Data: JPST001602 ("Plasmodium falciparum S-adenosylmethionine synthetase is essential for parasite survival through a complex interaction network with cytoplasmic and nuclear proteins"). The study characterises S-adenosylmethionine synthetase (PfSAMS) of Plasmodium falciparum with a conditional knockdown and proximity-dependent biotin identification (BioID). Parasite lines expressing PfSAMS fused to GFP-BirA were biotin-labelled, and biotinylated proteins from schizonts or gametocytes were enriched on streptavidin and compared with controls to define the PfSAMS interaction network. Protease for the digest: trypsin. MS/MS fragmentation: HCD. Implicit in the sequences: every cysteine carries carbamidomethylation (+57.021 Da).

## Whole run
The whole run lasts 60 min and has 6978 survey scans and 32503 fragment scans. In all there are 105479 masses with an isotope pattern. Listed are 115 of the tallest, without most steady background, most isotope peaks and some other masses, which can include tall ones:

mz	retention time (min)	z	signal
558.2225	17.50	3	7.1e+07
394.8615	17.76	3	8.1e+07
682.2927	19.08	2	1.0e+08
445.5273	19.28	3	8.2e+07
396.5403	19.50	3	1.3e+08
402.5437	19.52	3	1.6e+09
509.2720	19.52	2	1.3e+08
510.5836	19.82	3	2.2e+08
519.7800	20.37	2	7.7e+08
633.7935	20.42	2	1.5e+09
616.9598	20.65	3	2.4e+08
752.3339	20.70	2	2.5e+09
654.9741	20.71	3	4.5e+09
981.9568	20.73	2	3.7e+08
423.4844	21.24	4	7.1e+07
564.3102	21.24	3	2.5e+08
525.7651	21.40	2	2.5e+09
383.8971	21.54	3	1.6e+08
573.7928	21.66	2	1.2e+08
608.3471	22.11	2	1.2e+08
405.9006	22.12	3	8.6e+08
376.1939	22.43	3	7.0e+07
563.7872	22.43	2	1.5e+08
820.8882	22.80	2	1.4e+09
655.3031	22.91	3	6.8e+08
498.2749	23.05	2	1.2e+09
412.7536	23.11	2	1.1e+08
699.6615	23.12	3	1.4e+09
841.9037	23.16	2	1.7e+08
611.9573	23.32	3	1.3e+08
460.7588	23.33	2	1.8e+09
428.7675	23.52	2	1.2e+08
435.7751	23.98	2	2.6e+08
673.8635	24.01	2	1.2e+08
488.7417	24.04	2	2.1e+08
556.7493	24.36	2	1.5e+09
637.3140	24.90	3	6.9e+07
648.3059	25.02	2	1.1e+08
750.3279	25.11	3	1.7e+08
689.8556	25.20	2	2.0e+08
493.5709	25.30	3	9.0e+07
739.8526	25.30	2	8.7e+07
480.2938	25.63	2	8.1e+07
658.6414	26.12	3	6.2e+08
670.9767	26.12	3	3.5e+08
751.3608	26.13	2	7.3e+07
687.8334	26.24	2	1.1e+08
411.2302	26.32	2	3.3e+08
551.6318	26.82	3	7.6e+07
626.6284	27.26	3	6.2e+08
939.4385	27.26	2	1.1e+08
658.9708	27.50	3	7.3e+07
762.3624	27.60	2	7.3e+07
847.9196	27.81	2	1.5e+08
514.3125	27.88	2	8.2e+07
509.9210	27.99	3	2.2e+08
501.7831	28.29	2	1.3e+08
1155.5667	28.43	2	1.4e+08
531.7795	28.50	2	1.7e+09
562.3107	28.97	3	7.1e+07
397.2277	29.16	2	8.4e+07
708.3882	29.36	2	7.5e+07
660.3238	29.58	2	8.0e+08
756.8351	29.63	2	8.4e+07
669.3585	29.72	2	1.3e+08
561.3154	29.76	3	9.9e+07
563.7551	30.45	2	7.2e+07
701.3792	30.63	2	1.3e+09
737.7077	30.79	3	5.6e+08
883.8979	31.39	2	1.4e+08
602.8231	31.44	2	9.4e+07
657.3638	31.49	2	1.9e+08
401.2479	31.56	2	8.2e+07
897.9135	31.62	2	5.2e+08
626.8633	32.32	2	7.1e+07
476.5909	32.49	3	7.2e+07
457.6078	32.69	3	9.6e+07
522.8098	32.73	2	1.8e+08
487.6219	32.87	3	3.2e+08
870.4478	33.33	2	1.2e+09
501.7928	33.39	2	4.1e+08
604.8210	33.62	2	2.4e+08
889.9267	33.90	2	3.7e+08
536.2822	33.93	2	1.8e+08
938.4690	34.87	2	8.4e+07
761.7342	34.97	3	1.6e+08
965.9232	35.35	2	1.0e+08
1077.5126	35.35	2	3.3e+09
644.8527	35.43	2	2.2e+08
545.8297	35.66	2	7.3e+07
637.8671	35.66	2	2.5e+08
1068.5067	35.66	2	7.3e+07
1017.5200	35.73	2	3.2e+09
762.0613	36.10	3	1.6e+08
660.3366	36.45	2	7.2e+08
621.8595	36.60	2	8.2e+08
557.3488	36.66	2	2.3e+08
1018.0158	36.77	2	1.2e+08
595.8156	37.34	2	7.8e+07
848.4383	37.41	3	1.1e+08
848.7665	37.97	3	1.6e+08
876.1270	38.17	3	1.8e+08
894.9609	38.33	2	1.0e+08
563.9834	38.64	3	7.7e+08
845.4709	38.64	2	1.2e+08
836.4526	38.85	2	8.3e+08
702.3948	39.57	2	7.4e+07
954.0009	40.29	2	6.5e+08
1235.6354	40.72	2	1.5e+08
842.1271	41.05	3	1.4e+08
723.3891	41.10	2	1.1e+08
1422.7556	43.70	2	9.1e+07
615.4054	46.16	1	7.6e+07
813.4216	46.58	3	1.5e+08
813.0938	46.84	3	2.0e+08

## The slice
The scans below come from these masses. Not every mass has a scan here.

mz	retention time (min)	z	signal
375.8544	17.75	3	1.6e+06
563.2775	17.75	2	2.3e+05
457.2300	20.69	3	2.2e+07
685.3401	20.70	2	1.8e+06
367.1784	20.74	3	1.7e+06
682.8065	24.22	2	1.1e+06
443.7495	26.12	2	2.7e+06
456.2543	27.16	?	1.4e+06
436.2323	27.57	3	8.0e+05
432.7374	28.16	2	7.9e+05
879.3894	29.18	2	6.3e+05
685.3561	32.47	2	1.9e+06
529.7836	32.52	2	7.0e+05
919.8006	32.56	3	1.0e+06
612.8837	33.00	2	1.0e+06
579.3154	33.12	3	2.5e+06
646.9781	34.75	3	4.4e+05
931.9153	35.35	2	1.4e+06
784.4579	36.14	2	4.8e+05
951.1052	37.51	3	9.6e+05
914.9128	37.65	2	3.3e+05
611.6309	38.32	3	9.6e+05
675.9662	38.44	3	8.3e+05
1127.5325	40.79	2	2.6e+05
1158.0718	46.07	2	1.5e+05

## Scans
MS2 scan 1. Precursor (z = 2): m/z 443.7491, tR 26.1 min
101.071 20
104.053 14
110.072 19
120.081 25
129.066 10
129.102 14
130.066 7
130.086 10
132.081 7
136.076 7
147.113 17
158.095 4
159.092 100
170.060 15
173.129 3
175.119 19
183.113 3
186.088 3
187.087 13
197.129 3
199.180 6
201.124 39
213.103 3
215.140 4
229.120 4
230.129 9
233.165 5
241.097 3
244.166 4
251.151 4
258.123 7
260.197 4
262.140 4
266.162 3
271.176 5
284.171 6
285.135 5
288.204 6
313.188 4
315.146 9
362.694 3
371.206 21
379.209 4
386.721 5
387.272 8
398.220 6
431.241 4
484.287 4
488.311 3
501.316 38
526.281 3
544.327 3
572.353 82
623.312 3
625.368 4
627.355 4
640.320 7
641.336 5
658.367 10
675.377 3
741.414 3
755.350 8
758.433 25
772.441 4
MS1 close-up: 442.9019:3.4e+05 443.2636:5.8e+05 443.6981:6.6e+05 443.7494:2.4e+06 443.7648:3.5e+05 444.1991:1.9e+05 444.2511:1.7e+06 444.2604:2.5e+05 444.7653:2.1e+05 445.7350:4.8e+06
Possible identities:
  GAWANVIR, probability 99%
Fragment ions:
159.092  W immonium
572.353  y5
501.316  y4
758.433  y6
371.206  y6-17^2
101.071  a2
175.119  y1
129.066  b2
230.129  int(AW-28)
315.146  b3
387.272  y3
258.123  int(AW)
288.204  y2
271.176  y2-17
158.095  y1-17
484.287  y4-17
186.088  int(AN)

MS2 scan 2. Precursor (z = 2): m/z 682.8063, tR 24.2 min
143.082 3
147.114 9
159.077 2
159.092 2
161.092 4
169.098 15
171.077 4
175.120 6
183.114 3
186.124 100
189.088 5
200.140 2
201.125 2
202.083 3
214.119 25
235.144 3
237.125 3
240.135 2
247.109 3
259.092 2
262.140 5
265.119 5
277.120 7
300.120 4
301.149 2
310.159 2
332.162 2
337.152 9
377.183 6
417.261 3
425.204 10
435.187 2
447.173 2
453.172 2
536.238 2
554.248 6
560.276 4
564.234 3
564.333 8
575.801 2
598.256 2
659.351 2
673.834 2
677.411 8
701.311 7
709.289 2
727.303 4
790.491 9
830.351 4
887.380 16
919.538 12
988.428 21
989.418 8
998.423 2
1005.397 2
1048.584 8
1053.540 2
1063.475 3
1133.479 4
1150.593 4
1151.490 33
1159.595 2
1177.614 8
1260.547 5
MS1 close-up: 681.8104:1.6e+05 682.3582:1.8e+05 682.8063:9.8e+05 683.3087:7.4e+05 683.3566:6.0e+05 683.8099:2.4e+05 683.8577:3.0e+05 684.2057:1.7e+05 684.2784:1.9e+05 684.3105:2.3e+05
Possible identities:
  NVYTGEFEYDK, probability 99%
Fragment ions:
186.124  a2
1151.490  y9
214.119  b2
988.428  y8
887.380  y7
425.204  y3
147.114  y1
701.311  y5
277.120  int(EF)
554.248  y4
377.183  b3
262.140  y2
265.119  int(YT)
1133.479  y9-18
830.351  y6
237.125  int(YT-28)
247.109  int(YT-18)
435.187  y7-18^2
159.077  int(TG)
536.238  y4-18

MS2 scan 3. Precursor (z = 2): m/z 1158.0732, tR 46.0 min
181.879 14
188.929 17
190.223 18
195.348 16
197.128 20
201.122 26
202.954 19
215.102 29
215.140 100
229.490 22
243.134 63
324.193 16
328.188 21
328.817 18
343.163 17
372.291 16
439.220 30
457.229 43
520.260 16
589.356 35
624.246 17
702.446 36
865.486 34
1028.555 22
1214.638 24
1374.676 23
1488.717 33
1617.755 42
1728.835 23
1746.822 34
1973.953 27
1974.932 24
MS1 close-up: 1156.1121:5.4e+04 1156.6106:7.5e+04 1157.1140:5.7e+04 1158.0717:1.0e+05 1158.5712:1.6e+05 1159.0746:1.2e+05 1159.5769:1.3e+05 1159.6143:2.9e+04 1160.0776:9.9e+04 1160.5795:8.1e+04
Possible identities:
  EIVDLQENCWYYLSEILK, probability 99%
Fragment ions:
215.140  a2
243.134  b2
457.229  b4
1617.755  y12
702.446  y6
589.356  y5
865.486  y7
1488.717  y11
439.220  b4-18
215.102  int(VD)
1973.953  y15
201.122  int(LS)
1214.638  y9
1374.676  y10
1028.555  y8
328.188  int(IVD)
324.193  b3-18

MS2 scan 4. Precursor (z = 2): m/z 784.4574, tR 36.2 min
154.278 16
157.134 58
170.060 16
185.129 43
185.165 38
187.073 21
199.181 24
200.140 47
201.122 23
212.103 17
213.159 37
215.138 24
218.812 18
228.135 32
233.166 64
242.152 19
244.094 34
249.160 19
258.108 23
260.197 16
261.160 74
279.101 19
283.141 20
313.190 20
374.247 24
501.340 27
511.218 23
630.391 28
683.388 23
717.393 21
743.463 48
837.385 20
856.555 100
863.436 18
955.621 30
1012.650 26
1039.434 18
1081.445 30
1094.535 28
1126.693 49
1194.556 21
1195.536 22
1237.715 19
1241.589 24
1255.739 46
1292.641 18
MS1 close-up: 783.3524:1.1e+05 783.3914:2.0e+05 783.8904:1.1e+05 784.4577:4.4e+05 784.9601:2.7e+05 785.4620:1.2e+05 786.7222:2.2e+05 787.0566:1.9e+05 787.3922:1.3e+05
Possible identities:
  ALQENGVLLEGALLK, probability 99%
Fragment ions:
856.555  y8
157.134  a2
1126.693  y11
743.463  y7
1255.739  y12
185.129  b2
955.621  y9
630.391  y6
501.340  y5
1012.650  y10
683.388  y13-18^2
258.108  int(EGA)
313.190  b3
242.152  int(GAL)
1237.715  y12-18
260.197  y2

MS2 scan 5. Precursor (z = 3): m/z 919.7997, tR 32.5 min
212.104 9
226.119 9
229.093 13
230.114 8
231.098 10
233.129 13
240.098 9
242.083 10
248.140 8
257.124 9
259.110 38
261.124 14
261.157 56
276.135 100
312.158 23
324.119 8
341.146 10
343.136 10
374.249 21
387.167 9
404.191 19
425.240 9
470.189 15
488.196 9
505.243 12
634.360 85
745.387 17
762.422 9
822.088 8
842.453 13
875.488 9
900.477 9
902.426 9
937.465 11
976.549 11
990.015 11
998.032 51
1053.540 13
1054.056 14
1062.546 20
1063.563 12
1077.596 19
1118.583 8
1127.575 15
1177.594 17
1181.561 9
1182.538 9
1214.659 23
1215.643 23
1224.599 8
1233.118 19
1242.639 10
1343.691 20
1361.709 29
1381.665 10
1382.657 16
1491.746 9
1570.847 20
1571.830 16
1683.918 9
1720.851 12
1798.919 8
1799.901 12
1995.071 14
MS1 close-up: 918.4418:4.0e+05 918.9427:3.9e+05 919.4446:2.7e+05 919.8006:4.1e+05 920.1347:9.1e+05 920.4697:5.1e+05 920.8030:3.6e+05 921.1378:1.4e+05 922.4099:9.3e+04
Possible identities:
  FQQTEEPVDINLEHTTLQPYINK, probability 99%
Fragment ions:
276.135  b2
634.360  y5
261.157  y2
998.032  y17^2
259.110  b2-17
312.158  int(PVD)
1214.659  y10
1570.847  y13
1343.691  y11
1062.546  y18^2
1077.596  y9
1233.118  y21-17^2
404.191  b3
745.387  y6-17
1177.594  y20^2
261.124  int(PY)
1995.071  y17
1054.056  y18-17^2
233.129  int(PY-28)
1053.540  y18-18^2
842.453  y14^2
505.243  b4
976.549  y8
231.098  int(TE)
387.167  b3-17
1683.918  y14
762.422  y6
226.119  int(QP)
488.196  int(QTEE)
212.104  int(QT-18)
425.240  int(PVDI)
875.488  y7
257.124  int(QQ)
230.114  int(QT)
1798.919  y15
248.140  a2

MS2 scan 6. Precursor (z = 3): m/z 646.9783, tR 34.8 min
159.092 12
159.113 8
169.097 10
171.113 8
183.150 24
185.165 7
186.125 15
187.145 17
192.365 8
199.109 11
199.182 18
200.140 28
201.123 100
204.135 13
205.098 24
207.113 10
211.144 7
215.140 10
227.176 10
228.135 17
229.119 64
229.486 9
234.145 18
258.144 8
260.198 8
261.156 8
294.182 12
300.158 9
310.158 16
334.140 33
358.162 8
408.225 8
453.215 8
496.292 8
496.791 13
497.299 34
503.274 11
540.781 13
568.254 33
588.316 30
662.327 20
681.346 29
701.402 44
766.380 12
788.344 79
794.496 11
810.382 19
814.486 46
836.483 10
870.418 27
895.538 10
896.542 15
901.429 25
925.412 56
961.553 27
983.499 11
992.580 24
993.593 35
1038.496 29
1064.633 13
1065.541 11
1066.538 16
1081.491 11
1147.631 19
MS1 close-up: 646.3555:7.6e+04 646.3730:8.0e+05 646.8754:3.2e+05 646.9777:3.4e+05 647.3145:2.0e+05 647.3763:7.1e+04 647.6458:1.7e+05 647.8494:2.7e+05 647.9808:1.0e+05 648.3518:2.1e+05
Possible identities:
  KTEEGQDILDELCNFK, probability 99%
Fragment ions:
788.344  b7
925.412  y7
568.254  y4
1038.496  y8
681.346  y5
901.429  b8
810.382  y6
294.182  y2
408.225  y3
358.162  int(LDE)

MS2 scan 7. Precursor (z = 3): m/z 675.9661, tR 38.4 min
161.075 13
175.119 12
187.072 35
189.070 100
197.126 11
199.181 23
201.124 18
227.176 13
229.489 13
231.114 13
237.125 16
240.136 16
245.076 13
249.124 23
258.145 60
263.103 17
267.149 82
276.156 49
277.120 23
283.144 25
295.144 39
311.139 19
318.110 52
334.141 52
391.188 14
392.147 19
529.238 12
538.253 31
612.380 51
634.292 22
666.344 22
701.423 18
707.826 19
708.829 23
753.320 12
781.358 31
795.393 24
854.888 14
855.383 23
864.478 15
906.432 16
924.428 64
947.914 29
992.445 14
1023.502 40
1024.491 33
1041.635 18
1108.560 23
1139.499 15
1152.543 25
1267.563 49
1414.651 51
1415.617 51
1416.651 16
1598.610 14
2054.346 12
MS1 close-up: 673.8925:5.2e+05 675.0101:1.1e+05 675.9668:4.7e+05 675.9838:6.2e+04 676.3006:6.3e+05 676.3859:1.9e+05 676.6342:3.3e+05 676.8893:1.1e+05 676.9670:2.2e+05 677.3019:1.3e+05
Possible identities:
  MGEFFFDEVEEKFDEK, probability 99%
Fragment ions:
189.070  b2
267.149  int(FF-28)
924.428  y7
258.145  y2-18
318.110  b3
334.141  int(GEF)
1414.651  y11
276.156  y2
1267.563  y10
1023.502  y8
295.144  int(FF)
187.072  int(GE)
538.253  y4
781.358  y12^2
947.914  y15^2
1152.543  y9
795.393  y6
277.120  int(EF)
249.124  int(EF-28)
855.383  y13^2+i
666.344  y5
634.292  y10^2
392.147  int(FDE)
707.826  y11^2
263.103  int(FD)
906.432  y7-18
854.888  y13^2
391.188  y3
161.075  a2
245.076  int(DE)

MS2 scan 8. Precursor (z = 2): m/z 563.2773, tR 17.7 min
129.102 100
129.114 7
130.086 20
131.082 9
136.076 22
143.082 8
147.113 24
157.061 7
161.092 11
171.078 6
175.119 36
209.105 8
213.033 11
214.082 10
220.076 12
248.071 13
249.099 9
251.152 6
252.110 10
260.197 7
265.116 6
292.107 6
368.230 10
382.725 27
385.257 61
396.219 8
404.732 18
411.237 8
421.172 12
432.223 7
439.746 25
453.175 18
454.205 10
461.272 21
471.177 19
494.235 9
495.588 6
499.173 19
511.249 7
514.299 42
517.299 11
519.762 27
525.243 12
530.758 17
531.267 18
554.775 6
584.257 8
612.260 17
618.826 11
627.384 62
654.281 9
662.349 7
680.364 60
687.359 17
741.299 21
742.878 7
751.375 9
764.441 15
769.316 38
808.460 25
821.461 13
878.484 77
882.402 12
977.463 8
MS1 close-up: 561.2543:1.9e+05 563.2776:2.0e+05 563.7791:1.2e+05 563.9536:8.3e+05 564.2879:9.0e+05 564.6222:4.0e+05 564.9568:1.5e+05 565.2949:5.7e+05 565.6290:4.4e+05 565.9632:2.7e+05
Possible identities:
  SCGGHLEPLR, probability 99%
Fragment ions:
878.484  y8
627.384  y5
385.257  y3
514.299  y4
175.119  y1
519.762  y9^2
382.725  y6^2
439.746  y8^2
741.299  b7
499.173  b5
471.177  a5
612.260  b6
764.441  y6
248.071  b2
821.461  y7
220.076  a2
252.110  int(GGH)
368.230  y3-17
411.237  y7^2
511.249  y9-17^2
129.114  R immonium
251.152  int(HL)

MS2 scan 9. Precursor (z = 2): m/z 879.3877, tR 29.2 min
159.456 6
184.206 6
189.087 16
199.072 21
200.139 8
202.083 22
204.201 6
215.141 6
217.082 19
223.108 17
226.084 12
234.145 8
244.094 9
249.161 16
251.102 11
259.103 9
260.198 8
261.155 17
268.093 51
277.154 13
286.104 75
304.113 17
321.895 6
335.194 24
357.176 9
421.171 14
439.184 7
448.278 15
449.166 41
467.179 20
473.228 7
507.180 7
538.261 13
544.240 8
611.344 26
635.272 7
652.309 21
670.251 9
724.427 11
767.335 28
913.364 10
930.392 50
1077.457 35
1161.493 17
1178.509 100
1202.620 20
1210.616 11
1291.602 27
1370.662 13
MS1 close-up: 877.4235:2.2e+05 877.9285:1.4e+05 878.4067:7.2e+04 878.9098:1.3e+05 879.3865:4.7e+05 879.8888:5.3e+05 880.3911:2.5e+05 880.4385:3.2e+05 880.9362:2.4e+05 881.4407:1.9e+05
Possible identities:
  DTSYITFYDNNYNK, probability 99%
Fragment ions:
1178.509  y9
286.104  b3-18
930.392  y7
449.166  b4-18
1077.457  y8
767.335  y6
1291.602  y10
199.072  b2-18
652.309  y5
467.179  b4
217.082  b2
261.155  y2
304.113  b3
1161.493  y9-17
223.108  int(SY-28)
189.087  a2
249.161  int(YI-28)
538.261  y4
277.154  int(YI)
251.102  int(SY)
913.364  y7-17
439.184  a4
507.180  int(YDNN)
635.272  y5-17
215.141  int(IT)
Likely interfering peptide: SNGECDEELIYITSK (2+), giving b2 202.083, y2 234.145, b3 259.103, y3 335.194, y4 448.278, y5 611.344, y6 724.427, y10 1210.616

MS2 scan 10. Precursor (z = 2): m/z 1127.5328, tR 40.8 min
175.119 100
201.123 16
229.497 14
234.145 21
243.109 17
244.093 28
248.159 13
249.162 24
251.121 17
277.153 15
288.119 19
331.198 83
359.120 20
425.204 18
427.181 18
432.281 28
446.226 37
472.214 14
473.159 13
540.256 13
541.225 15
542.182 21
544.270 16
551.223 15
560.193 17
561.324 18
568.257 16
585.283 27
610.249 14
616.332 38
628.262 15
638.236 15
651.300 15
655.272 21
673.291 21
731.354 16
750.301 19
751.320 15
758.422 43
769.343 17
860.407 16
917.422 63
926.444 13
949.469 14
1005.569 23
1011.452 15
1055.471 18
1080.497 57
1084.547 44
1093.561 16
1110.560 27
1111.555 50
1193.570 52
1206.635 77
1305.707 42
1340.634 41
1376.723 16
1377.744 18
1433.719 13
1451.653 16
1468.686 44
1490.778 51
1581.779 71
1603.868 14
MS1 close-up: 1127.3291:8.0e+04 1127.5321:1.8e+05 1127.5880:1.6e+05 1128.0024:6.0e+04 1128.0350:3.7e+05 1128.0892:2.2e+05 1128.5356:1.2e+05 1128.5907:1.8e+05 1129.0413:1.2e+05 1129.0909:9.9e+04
Possible identities:
  NEDNSIIQFLYGEDGIDPSK, probability 99%
Fragment ions:
331.198  y3
1581.779  y14
917.422  y9
1080.497  y10
1193.570  y11
1468.686  y13
1340.634  y12
616.332  y6
446.226  y4
244.093  b2
249.162  int(LY-28)
234.145  y2
655.272  b6-18
542.182  b5-18
359.120  b3
769.343  b7-17
560.193  b5
860.407  y8
1451.653  y13-17
731.354  y7
201.123  int(SI)
277.153  int(LY)
473.159  b4

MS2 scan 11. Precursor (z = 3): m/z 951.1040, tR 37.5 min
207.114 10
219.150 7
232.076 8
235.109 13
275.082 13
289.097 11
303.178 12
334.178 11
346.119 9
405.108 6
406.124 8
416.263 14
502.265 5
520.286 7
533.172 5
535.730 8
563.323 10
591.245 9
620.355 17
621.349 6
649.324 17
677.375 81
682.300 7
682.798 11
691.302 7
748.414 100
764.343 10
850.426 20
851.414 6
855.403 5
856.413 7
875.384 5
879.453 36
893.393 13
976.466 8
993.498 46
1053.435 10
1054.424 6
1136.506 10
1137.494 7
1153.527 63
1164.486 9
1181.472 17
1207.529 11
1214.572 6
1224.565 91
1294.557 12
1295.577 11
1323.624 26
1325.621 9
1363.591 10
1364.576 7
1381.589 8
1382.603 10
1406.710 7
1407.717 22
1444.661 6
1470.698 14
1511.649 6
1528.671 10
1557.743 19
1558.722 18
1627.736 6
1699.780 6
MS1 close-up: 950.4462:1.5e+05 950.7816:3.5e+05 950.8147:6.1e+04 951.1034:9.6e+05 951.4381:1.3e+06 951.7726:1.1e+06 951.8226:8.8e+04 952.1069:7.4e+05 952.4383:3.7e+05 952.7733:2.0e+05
Possible identities:
  YDKLEDECQISFVACNMAGGFLQR, probability 99%
Fragment ions:
748.414  y7
1224.565  y11
677.375  y6
1153.527  y10
993.498  y9
879.453  y8
1323.624  y12
1557.743  y14
620.355  y5
1181.472  b9
649.324  b5
416.263  y3
1470.698  y13
235.109  int(SF)
275.082  int(CN)
893.393  b7
303.178  y2
1294.557  b10
289.097  int(CQ)
682.798  b11-17^2
1207.529  y11-17
334.178  int(SFV)
1053.435  b8
207.114  int(SF-28)
1136.506  y10-17
1363.591  b11-18
764.343  b6
1382.603  b11+i
1528.671  b12
563.323  y4
346.119  int(ACN)
591.245  b9^2
406.124  int(CNM)
232.076  int(AC)
976.466  y9-17
1381.589  b11
1364.576  b11-17
691.302  b11^2
682.300  b11-18^2
520.286  b4
1627.736  b13
405.108  int(DEC)
1511.649  b12-17
502.265  b4-18
875.384  b7-18
533.172  int(DECQ)

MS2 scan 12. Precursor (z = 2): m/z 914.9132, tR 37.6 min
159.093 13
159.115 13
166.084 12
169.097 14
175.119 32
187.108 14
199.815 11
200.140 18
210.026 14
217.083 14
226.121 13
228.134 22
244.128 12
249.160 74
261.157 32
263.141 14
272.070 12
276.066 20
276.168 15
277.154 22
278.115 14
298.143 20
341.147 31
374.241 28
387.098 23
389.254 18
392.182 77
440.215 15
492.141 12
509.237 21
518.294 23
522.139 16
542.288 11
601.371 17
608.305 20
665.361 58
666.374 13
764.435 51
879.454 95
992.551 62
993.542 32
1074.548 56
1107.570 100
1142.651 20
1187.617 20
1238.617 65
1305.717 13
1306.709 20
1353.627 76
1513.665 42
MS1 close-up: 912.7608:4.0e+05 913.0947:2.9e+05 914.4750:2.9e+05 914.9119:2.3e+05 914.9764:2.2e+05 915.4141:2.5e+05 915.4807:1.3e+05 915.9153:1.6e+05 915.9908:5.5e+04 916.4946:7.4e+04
Possible identities:
  VSECDMDIDVFELTR, probability 99%
Fragment ions:
1107.570  y9
879.454  y7
1353.627  y11
1238.617  y10
992.551  y8
665.361  y5
764.435  y6
1513.665  y12
175.119  y1
518.294  y4
276.066  int(CD)
298.143  b3-18
389.254  y3
276.168  y2
169.097  b2-18
217.083  int(SE)
187.108  b2
159.115  a2
492.141  int(SECD)

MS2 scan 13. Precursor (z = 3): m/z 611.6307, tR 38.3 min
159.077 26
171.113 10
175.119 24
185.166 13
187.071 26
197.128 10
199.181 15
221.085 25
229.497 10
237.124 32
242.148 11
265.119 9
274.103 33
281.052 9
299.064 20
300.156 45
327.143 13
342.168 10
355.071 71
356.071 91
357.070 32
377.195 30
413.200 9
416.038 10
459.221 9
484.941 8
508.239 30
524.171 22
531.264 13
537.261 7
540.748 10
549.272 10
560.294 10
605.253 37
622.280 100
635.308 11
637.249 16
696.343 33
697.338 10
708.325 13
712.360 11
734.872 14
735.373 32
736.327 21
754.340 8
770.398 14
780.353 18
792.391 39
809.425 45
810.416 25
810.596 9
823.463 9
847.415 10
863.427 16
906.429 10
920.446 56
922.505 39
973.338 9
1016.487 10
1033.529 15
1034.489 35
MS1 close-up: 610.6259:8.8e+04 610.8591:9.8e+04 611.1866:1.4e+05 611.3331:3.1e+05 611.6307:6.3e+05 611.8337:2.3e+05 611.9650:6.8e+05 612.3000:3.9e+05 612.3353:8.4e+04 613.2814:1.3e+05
Possible identities: no confident match

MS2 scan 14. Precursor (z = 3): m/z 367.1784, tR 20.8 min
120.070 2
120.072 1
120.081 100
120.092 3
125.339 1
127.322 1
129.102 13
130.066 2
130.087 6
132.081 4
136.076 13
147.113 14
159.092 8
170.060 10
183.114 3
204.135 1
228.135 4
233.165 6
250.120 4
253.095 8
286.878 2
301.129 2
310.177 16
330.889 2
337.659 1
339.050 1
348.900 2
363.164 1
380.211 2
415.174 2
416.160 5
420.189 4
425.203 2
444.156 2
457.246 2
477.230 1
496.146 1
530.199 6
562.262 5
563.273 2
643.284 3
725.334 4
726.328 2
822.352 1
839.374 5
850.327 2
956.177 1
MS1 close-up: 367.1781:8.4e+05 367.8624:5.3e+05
Possible identities:
  FLNYHDYK, probability 99%
Fragment ions:
120.081  F immonium
310.177  y2
147.113  y1
136.076  Y immonium
129.102  y1-18
253.095  int(HD)
233.165  a2
130.087  y1-17
530.199  int(NYHD)
839.374  y6
416.160  int(YHD)
562.262  y4
420.189  y6^2
228.135  int(LN)
725.334  y5
425.203  y3
415.174  int(NYH)
301.129  int(YH)
363.164  y5^2

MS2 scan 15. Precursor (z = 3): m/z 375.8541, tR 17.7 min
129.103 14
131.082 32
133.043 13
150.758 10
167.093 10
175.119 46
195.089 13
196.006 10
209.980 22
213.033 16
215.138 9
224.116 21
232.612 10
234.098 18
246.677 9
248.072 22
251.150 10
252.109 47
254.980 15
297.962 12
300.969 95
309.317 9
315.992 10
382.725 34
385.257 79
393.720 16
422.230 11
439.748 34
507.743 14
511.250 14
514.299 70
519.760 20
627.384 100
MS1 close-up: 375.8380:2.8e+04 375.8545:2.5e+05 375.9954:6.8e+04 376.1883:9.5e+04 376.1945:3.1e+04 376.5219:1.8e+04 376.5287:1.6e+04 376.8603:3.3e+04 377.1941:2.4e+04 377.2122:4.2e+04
The same neutral mass as scan 8, in a different charge state and at about the same time. Shared peaks include that scan's b2, y1, y3, y4, y5, y6^2, y8^2 and y9^2.
Possible identities:
  SCGGHLEPLR, probability 99%
Fragment ions:
627.384  y5
385.257  y3
514.299  y4
252.109  int(GGH)
175.119  y1
439.748  y8^2
382.725  y6^2
248.072  b2
519.760  y9^2
511.250  y9-17^2
195.089  int(GH)
133.043  C(cam) immonium
251.150  int(HL)
167.093  int(GH-28)

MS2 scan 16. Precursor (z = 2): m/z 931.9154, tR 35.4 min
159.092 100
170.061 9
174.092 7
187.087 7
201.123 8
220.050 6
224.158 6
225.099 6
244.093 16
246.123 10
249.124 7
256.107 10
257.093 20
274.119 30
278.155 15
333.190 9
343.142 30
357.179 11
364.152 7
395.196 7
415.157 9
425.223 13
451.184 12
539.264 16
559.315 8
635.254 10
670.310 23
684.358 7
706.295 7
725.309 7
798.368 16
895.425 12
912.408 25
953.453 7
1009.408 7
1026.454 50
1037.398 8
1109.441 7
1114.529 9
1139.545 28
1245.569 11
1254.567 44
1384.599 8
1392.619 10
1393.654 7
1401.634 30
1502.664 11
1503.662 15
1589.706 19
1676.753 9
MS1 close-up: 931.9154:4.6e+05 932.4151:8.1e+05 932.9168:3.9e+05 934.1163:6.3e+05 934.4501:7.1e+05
Possible identities:
  WSSTFDINNQMNFMK, probability 99%
Fragment ions:
159.092  W immonium
1026.454  y8
1254.567  y10
343.142  b3-18
274.119  b2
1401.634  y11
1139.545  y9
912.408  y7
670.310  y5
1589.706  y13
539.264  y4
798.368  y6
278.155  y2
1503.662  y12+i
425.223  y3
451.184  int(STFD)
1502.664  y12
246.123  a2
256.107  b2-18
1676.753  y14
1384.599  y11-17
706.295  b6-18
249.124  int(TF)
364.152  int(TFD)

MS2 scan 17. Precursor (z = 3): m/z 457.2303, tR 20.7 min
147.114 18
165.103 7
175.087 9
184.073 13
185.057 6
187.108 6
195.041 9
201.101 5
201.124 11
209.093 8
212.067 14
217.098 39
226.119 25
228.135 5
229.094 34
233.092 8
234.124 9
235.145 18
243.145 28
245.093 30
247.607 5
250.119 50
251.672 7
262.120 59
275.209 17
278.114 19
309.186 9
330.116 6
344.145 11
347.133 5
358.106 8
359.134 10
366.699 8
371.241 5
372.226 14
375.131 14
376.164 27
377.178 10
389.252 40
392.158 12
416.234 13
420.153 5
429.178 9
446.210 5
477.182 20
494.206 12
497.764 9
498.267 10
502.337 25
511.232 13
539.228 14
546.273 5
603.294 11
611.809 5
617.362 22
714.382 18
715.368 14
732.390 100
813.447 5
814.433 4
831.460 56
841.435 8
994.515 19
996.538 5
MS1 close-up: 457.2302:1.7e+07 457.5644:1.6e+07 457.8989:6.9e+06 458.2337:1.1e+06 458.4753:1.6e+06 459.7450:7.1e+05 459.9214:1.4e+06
Possible identities:
  FNNYVDDINKK, probability 99%
Fragment ions:
732.390  y6
262.120  b2
831.460  y7
250.119  int(NY-28)
389.252  y3
229.094  int(NN)
245.093  b2-17
243.145  int(NK)
376.164  b3
502.337  y4
617.362  y5
278.114  int(NY)
994.515  y8
714.382  y6-18
147.114  y1
275.209  y2
715.368  y6-17
539.228  b4
372.226  y3-17
416.234  y7^2
511.232  a4
392.158  int(NNY)
344.145  int(DDI)
498.267  y8^2+i
359.134  b3-17
497.764  y8^2
309.186  y5^2
234.124  a2
366.699  y6^2
251.672  y4^2
611.809  y10^2
371.241  y3-18
201.101  int(NN-28)
546.273  y9-17^2
813.447  y7-18
228.135  int(IN)
814.433  y7-17

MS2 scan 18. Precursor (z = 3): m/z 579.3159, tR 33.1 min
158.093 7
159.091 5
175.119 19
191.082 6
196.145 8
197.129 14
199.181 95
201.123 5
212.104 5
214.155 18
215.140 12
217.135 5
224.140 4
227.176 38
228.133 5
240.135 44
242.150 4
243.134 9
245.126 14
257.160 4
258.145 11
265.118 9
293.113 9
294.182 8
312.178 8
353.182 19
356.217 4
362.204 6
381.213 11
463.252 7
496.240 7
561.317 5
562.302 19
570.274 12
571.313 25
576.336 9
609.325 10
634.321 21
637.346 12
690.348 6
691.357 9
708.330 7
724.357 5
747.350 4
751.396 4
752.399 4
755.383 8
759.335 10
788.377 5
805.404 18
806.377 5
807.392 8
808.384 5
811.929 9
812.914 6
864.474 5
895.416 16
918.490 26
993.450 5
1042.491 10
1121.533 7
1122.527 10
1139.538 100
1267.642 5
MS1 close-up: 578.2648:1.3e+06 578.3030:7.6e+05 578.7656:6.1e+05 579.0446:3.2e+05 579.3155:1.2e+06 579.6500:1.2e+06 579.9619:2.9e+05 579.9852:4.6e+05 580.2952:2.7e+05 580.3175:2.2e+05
Possible identities:
  ILLEKPFGNDLDSFK, probability 99%
Fragment ions:
1139.538  y10
199.181  a2
240.135  int(EK-18)
227.176  b2
634.321  y11^2
895.416  y8
570.274  y10^2
215.140  int(LE-28)
258.145  int(EK)
381.213  y3
1042.491  y9
609.325  y5
1122.527  y10-18+i
811.929  y14^2
243.134  int(LE)
755.383  y13^2
294.182  y2
1121.533  y10-18
496.240  y4
1267.642  y11
724.357  y6
356.217  int(LLE)

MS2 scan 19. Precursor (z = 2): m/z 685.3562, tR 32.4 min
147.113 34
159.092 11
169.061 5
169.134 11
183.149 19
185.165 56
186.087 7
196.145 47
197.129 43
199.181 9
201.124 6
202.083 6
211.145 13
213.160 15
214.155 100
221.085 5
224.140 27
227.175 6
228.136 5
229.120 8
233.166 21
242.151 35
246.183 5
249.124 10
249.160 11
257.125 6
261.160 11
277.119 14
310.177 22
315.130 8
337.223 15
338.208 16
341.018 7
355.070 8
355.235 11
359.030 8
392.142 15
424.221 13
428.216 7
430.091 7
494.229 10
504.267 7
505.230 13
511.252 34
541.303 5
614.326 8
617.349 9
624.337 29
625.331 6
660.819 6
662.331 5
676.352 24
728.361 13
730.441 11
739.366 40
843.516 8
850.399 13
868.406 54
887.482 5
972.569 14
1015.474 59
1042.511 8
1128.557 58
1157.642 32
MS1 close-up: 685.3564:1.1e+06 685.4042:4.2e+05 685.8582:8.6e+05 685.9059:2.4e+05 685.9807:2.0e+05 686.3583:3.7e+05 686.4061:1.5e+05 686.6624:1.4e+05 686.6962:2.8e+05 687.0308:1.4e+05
Possible identities:
  QILFEDISNYK, probability 99%
Fragment ions:
214.155  a2
1015.474  y8
1128.557  y9
868.406  y7
739.366  y6
242.151  b2
147.113  y1
511.252  y4
624.337  y5
224.140  b2-18
676.352  p-18^2
310.177  y2
233.166  int(LF-28)
338.208  b3-17
337.223  b3-18
277.119  int(FE)
850.399  y7-18
728.361  b6-18
424.221  y3
505.230  int(LFED)
355.235  b3
261.160  int(LF)
494.229  y4-17
249.124  int(FE-28)
199.181  int(IL-28)
229.120  int(DI)
614.326  b5-17
201.124  int(IS)
227.175  int(IL)
202.083  int(SN)

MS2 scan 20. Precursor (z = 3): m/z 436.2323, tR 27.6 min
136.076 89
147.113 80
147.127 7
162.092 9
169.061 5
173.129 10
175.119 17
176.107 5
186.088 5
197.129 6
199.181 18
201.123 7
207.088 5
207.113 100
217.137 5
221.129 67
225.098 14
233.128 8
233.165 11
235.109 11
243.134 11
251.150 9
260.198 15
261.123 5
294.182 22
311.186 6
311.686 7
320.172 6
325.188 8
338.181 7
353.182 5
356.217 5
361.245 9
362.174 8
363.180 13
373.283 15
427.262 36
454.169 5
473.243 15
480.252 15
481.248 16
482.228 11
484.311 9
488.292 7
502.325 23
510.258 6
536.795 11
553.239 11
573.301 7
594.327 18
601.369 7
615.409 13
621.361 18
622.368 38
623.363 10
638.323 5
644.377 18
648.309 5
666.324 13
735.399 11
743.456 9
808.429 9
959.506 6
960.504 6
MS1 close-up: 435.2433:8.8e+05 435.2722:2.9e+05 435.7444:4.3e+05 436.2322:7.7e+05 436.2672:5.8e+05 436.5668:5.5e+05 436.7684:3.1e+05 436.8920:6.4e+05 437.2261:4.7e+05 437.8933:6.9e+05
Possible identities:
  SFISHNDVIFK, probability 99%
Fragment ions:
207.113  a2
147.113  y1
294.182  y2
621.361  y5
480.252  y8^2
536.795  y9^2
735.399  y6
235.109  b2
338.181  int(ISH)
311.186  y5^2
960.504  y8+i
959.506  y8
320.172  int(ISH-18)
454.169  int(SHND)

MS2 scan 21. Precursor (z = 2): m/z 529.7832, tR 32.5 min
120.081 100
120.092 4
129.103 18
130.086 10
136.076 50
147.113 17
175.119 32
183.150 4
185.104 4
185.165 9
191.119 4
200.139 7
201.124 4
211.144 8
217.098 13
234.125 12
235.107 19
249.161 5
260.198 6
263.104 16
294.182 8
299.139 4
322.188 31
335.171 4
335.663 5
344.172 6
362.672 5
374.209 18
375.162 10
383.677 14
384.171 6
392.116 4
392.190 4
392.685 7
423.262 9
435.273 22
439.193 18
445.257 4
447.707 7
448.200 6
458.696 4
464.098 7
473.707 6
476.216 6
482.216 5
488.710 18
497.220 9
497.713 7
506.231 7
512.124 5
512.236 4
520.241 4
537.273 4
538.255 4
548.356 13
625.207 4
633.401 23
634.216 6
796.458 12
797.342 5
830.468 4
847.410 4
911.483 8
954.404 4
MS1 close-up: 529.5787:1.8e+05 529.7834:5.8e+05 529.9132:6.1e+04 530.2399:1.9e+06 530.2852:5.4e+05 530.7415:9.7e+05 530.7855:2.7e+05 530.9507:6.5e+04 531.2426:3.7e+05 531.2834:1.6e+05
Possible identities:
  FDYPLYIK, probability 99%
Fragment ions:
120.081  F immonium
136.076  Y immonium
633.401  y5
235.107  a2
374.209  int(YPL)
129.103  y1-18
147.113  y1
263.104  b2
796.458  y6
130.086  y1-17
423.262  y3
911.483  y7
260.198  y2
537.273  int(YPLY)

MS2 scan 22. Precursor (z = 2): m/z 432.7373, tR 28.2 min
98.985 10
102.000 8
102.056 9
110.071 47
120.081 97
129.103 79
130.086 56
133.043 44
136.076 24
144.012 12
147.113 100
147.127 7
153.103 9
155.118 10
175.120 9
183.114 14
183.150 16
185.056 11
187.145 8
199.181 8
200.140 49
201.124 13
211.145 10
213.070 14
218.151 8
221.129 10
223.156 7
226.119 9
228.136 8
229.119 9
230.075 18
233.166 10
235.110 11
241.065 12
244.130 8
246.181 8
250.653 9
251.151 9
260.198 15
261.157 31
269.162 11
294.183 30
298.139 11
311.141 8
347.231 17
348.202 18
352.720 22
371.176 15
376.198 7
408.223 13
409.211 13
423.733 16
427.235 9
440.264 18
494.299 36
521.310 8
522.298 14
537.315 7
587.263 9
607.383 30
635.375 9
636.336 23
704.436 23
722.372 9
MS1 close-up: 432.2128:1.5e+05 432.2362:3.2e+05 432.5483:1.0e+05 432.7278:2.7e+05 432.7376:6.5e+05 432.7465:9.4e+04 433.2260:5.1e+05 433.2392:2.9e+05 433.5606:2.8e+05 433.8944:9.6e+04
Possible identities:
  CPIFSIK, probability 99%
Fragment ions:
147.113  y1
120.081  F immonium
129.103  y1-18
130.086  y1-17
133.043  a1
494.299  y4
607.383  y5
704.436  y6
352.720  y6^2
347.231  y3
423.733  p-18^2
371.176  b3
260.198  y2
587.263  b5-18

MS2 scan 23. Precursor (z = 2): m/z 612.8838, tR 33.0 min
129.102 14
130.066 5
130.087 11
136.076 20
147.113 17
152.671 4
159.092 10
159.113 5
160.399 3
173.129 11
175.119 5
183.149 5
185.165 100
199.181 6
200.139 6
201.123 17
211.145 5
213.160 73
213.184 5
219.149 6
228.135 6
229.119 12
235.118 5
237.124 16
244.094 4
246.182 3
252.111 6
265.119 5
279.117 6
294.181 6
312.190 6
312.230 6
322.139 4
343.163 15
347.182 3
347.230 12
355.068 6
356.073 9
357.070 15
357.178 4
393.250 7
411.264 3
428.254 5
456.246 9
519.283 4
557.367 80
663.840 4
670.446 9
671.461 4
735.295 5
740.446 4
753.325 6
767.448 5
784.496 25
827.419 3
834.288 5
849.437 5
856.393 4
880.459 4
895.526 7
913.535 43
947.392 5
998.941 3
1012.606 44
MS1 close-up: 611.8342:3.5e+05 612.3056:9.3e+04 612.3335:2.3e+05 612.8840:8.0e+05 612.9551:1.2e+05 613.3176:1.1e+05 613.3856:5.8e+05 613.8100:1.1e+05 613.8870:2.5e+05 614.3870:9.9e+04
Possible identities:
  VLVENIPLTVK, probability 99%
Fragment ions:
185.165  a2
557.367  y5
213.160  b2
1012.606  y9
913.535  y8
784.496  y7
147.113  y1
201.123  int(TV)
343.163  int(VEN)
129.102  y1-18
229.119  int(VE)
347.230  y3
130.087  y1-17
173.129  int(TV-28)
670.446  y6
456.246  int(LVEN)
895.526  y8-18
294.181  int(PLT-18)
200.139  int(NI-28)
228.135  int(NI)
312.230  b3
312.190  int(PLT)
211.145  int(IP)
183.149  int(IP-28)
244.094  int(EN)
357.178  int(ENI)
246.182  y2
411.264  int(PLTV)

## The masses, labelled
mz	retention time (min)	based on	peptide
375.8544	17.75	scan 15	SCGGHLEPLR
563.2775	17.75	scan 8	SCGGHLEPLR
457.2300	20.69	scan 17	FNNYVDDINKK
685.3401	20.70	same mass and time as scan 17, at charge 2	FNNYVDDINKK
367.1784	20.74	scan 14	FLNYHDYK
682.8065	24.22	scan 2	NVYTGEFEYDK
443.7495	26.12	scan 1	GAWANVIR
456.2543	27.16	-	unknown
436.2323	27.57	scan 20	SFISHNDVIFK
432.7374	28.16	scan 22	CPIFSIK
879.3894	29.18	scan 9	DTSYITFYDNNYNK
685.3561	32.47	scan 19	QILFEDISNYK
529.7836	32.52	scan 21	FDYPLYIK
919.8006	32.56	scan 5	FQQTEEPVDINLEHTTLQPYINK
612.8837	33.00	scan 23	VLVENIPLTVK
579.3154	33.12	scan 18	ILLEKPFGNDLDSFK
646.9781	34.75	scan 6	KTEEGQDILDELCNFK
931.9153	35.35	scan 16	WSSTFDINNQMNFMK
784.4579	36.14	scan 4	ALQENGVLLEGALLK
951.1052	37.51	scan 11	YDKLEDECQISFVACNMAGGFLQR
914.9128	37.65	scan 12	VSECDMDIDVFELTR
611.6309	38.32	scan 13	unknown
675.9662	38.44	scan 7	MGEFFFDEVEEKFDEK
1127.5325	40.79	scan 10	NEDNSIIQFLYGEDGIDPSK
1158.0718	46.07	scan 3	EIVDLQENCWYYLSEILK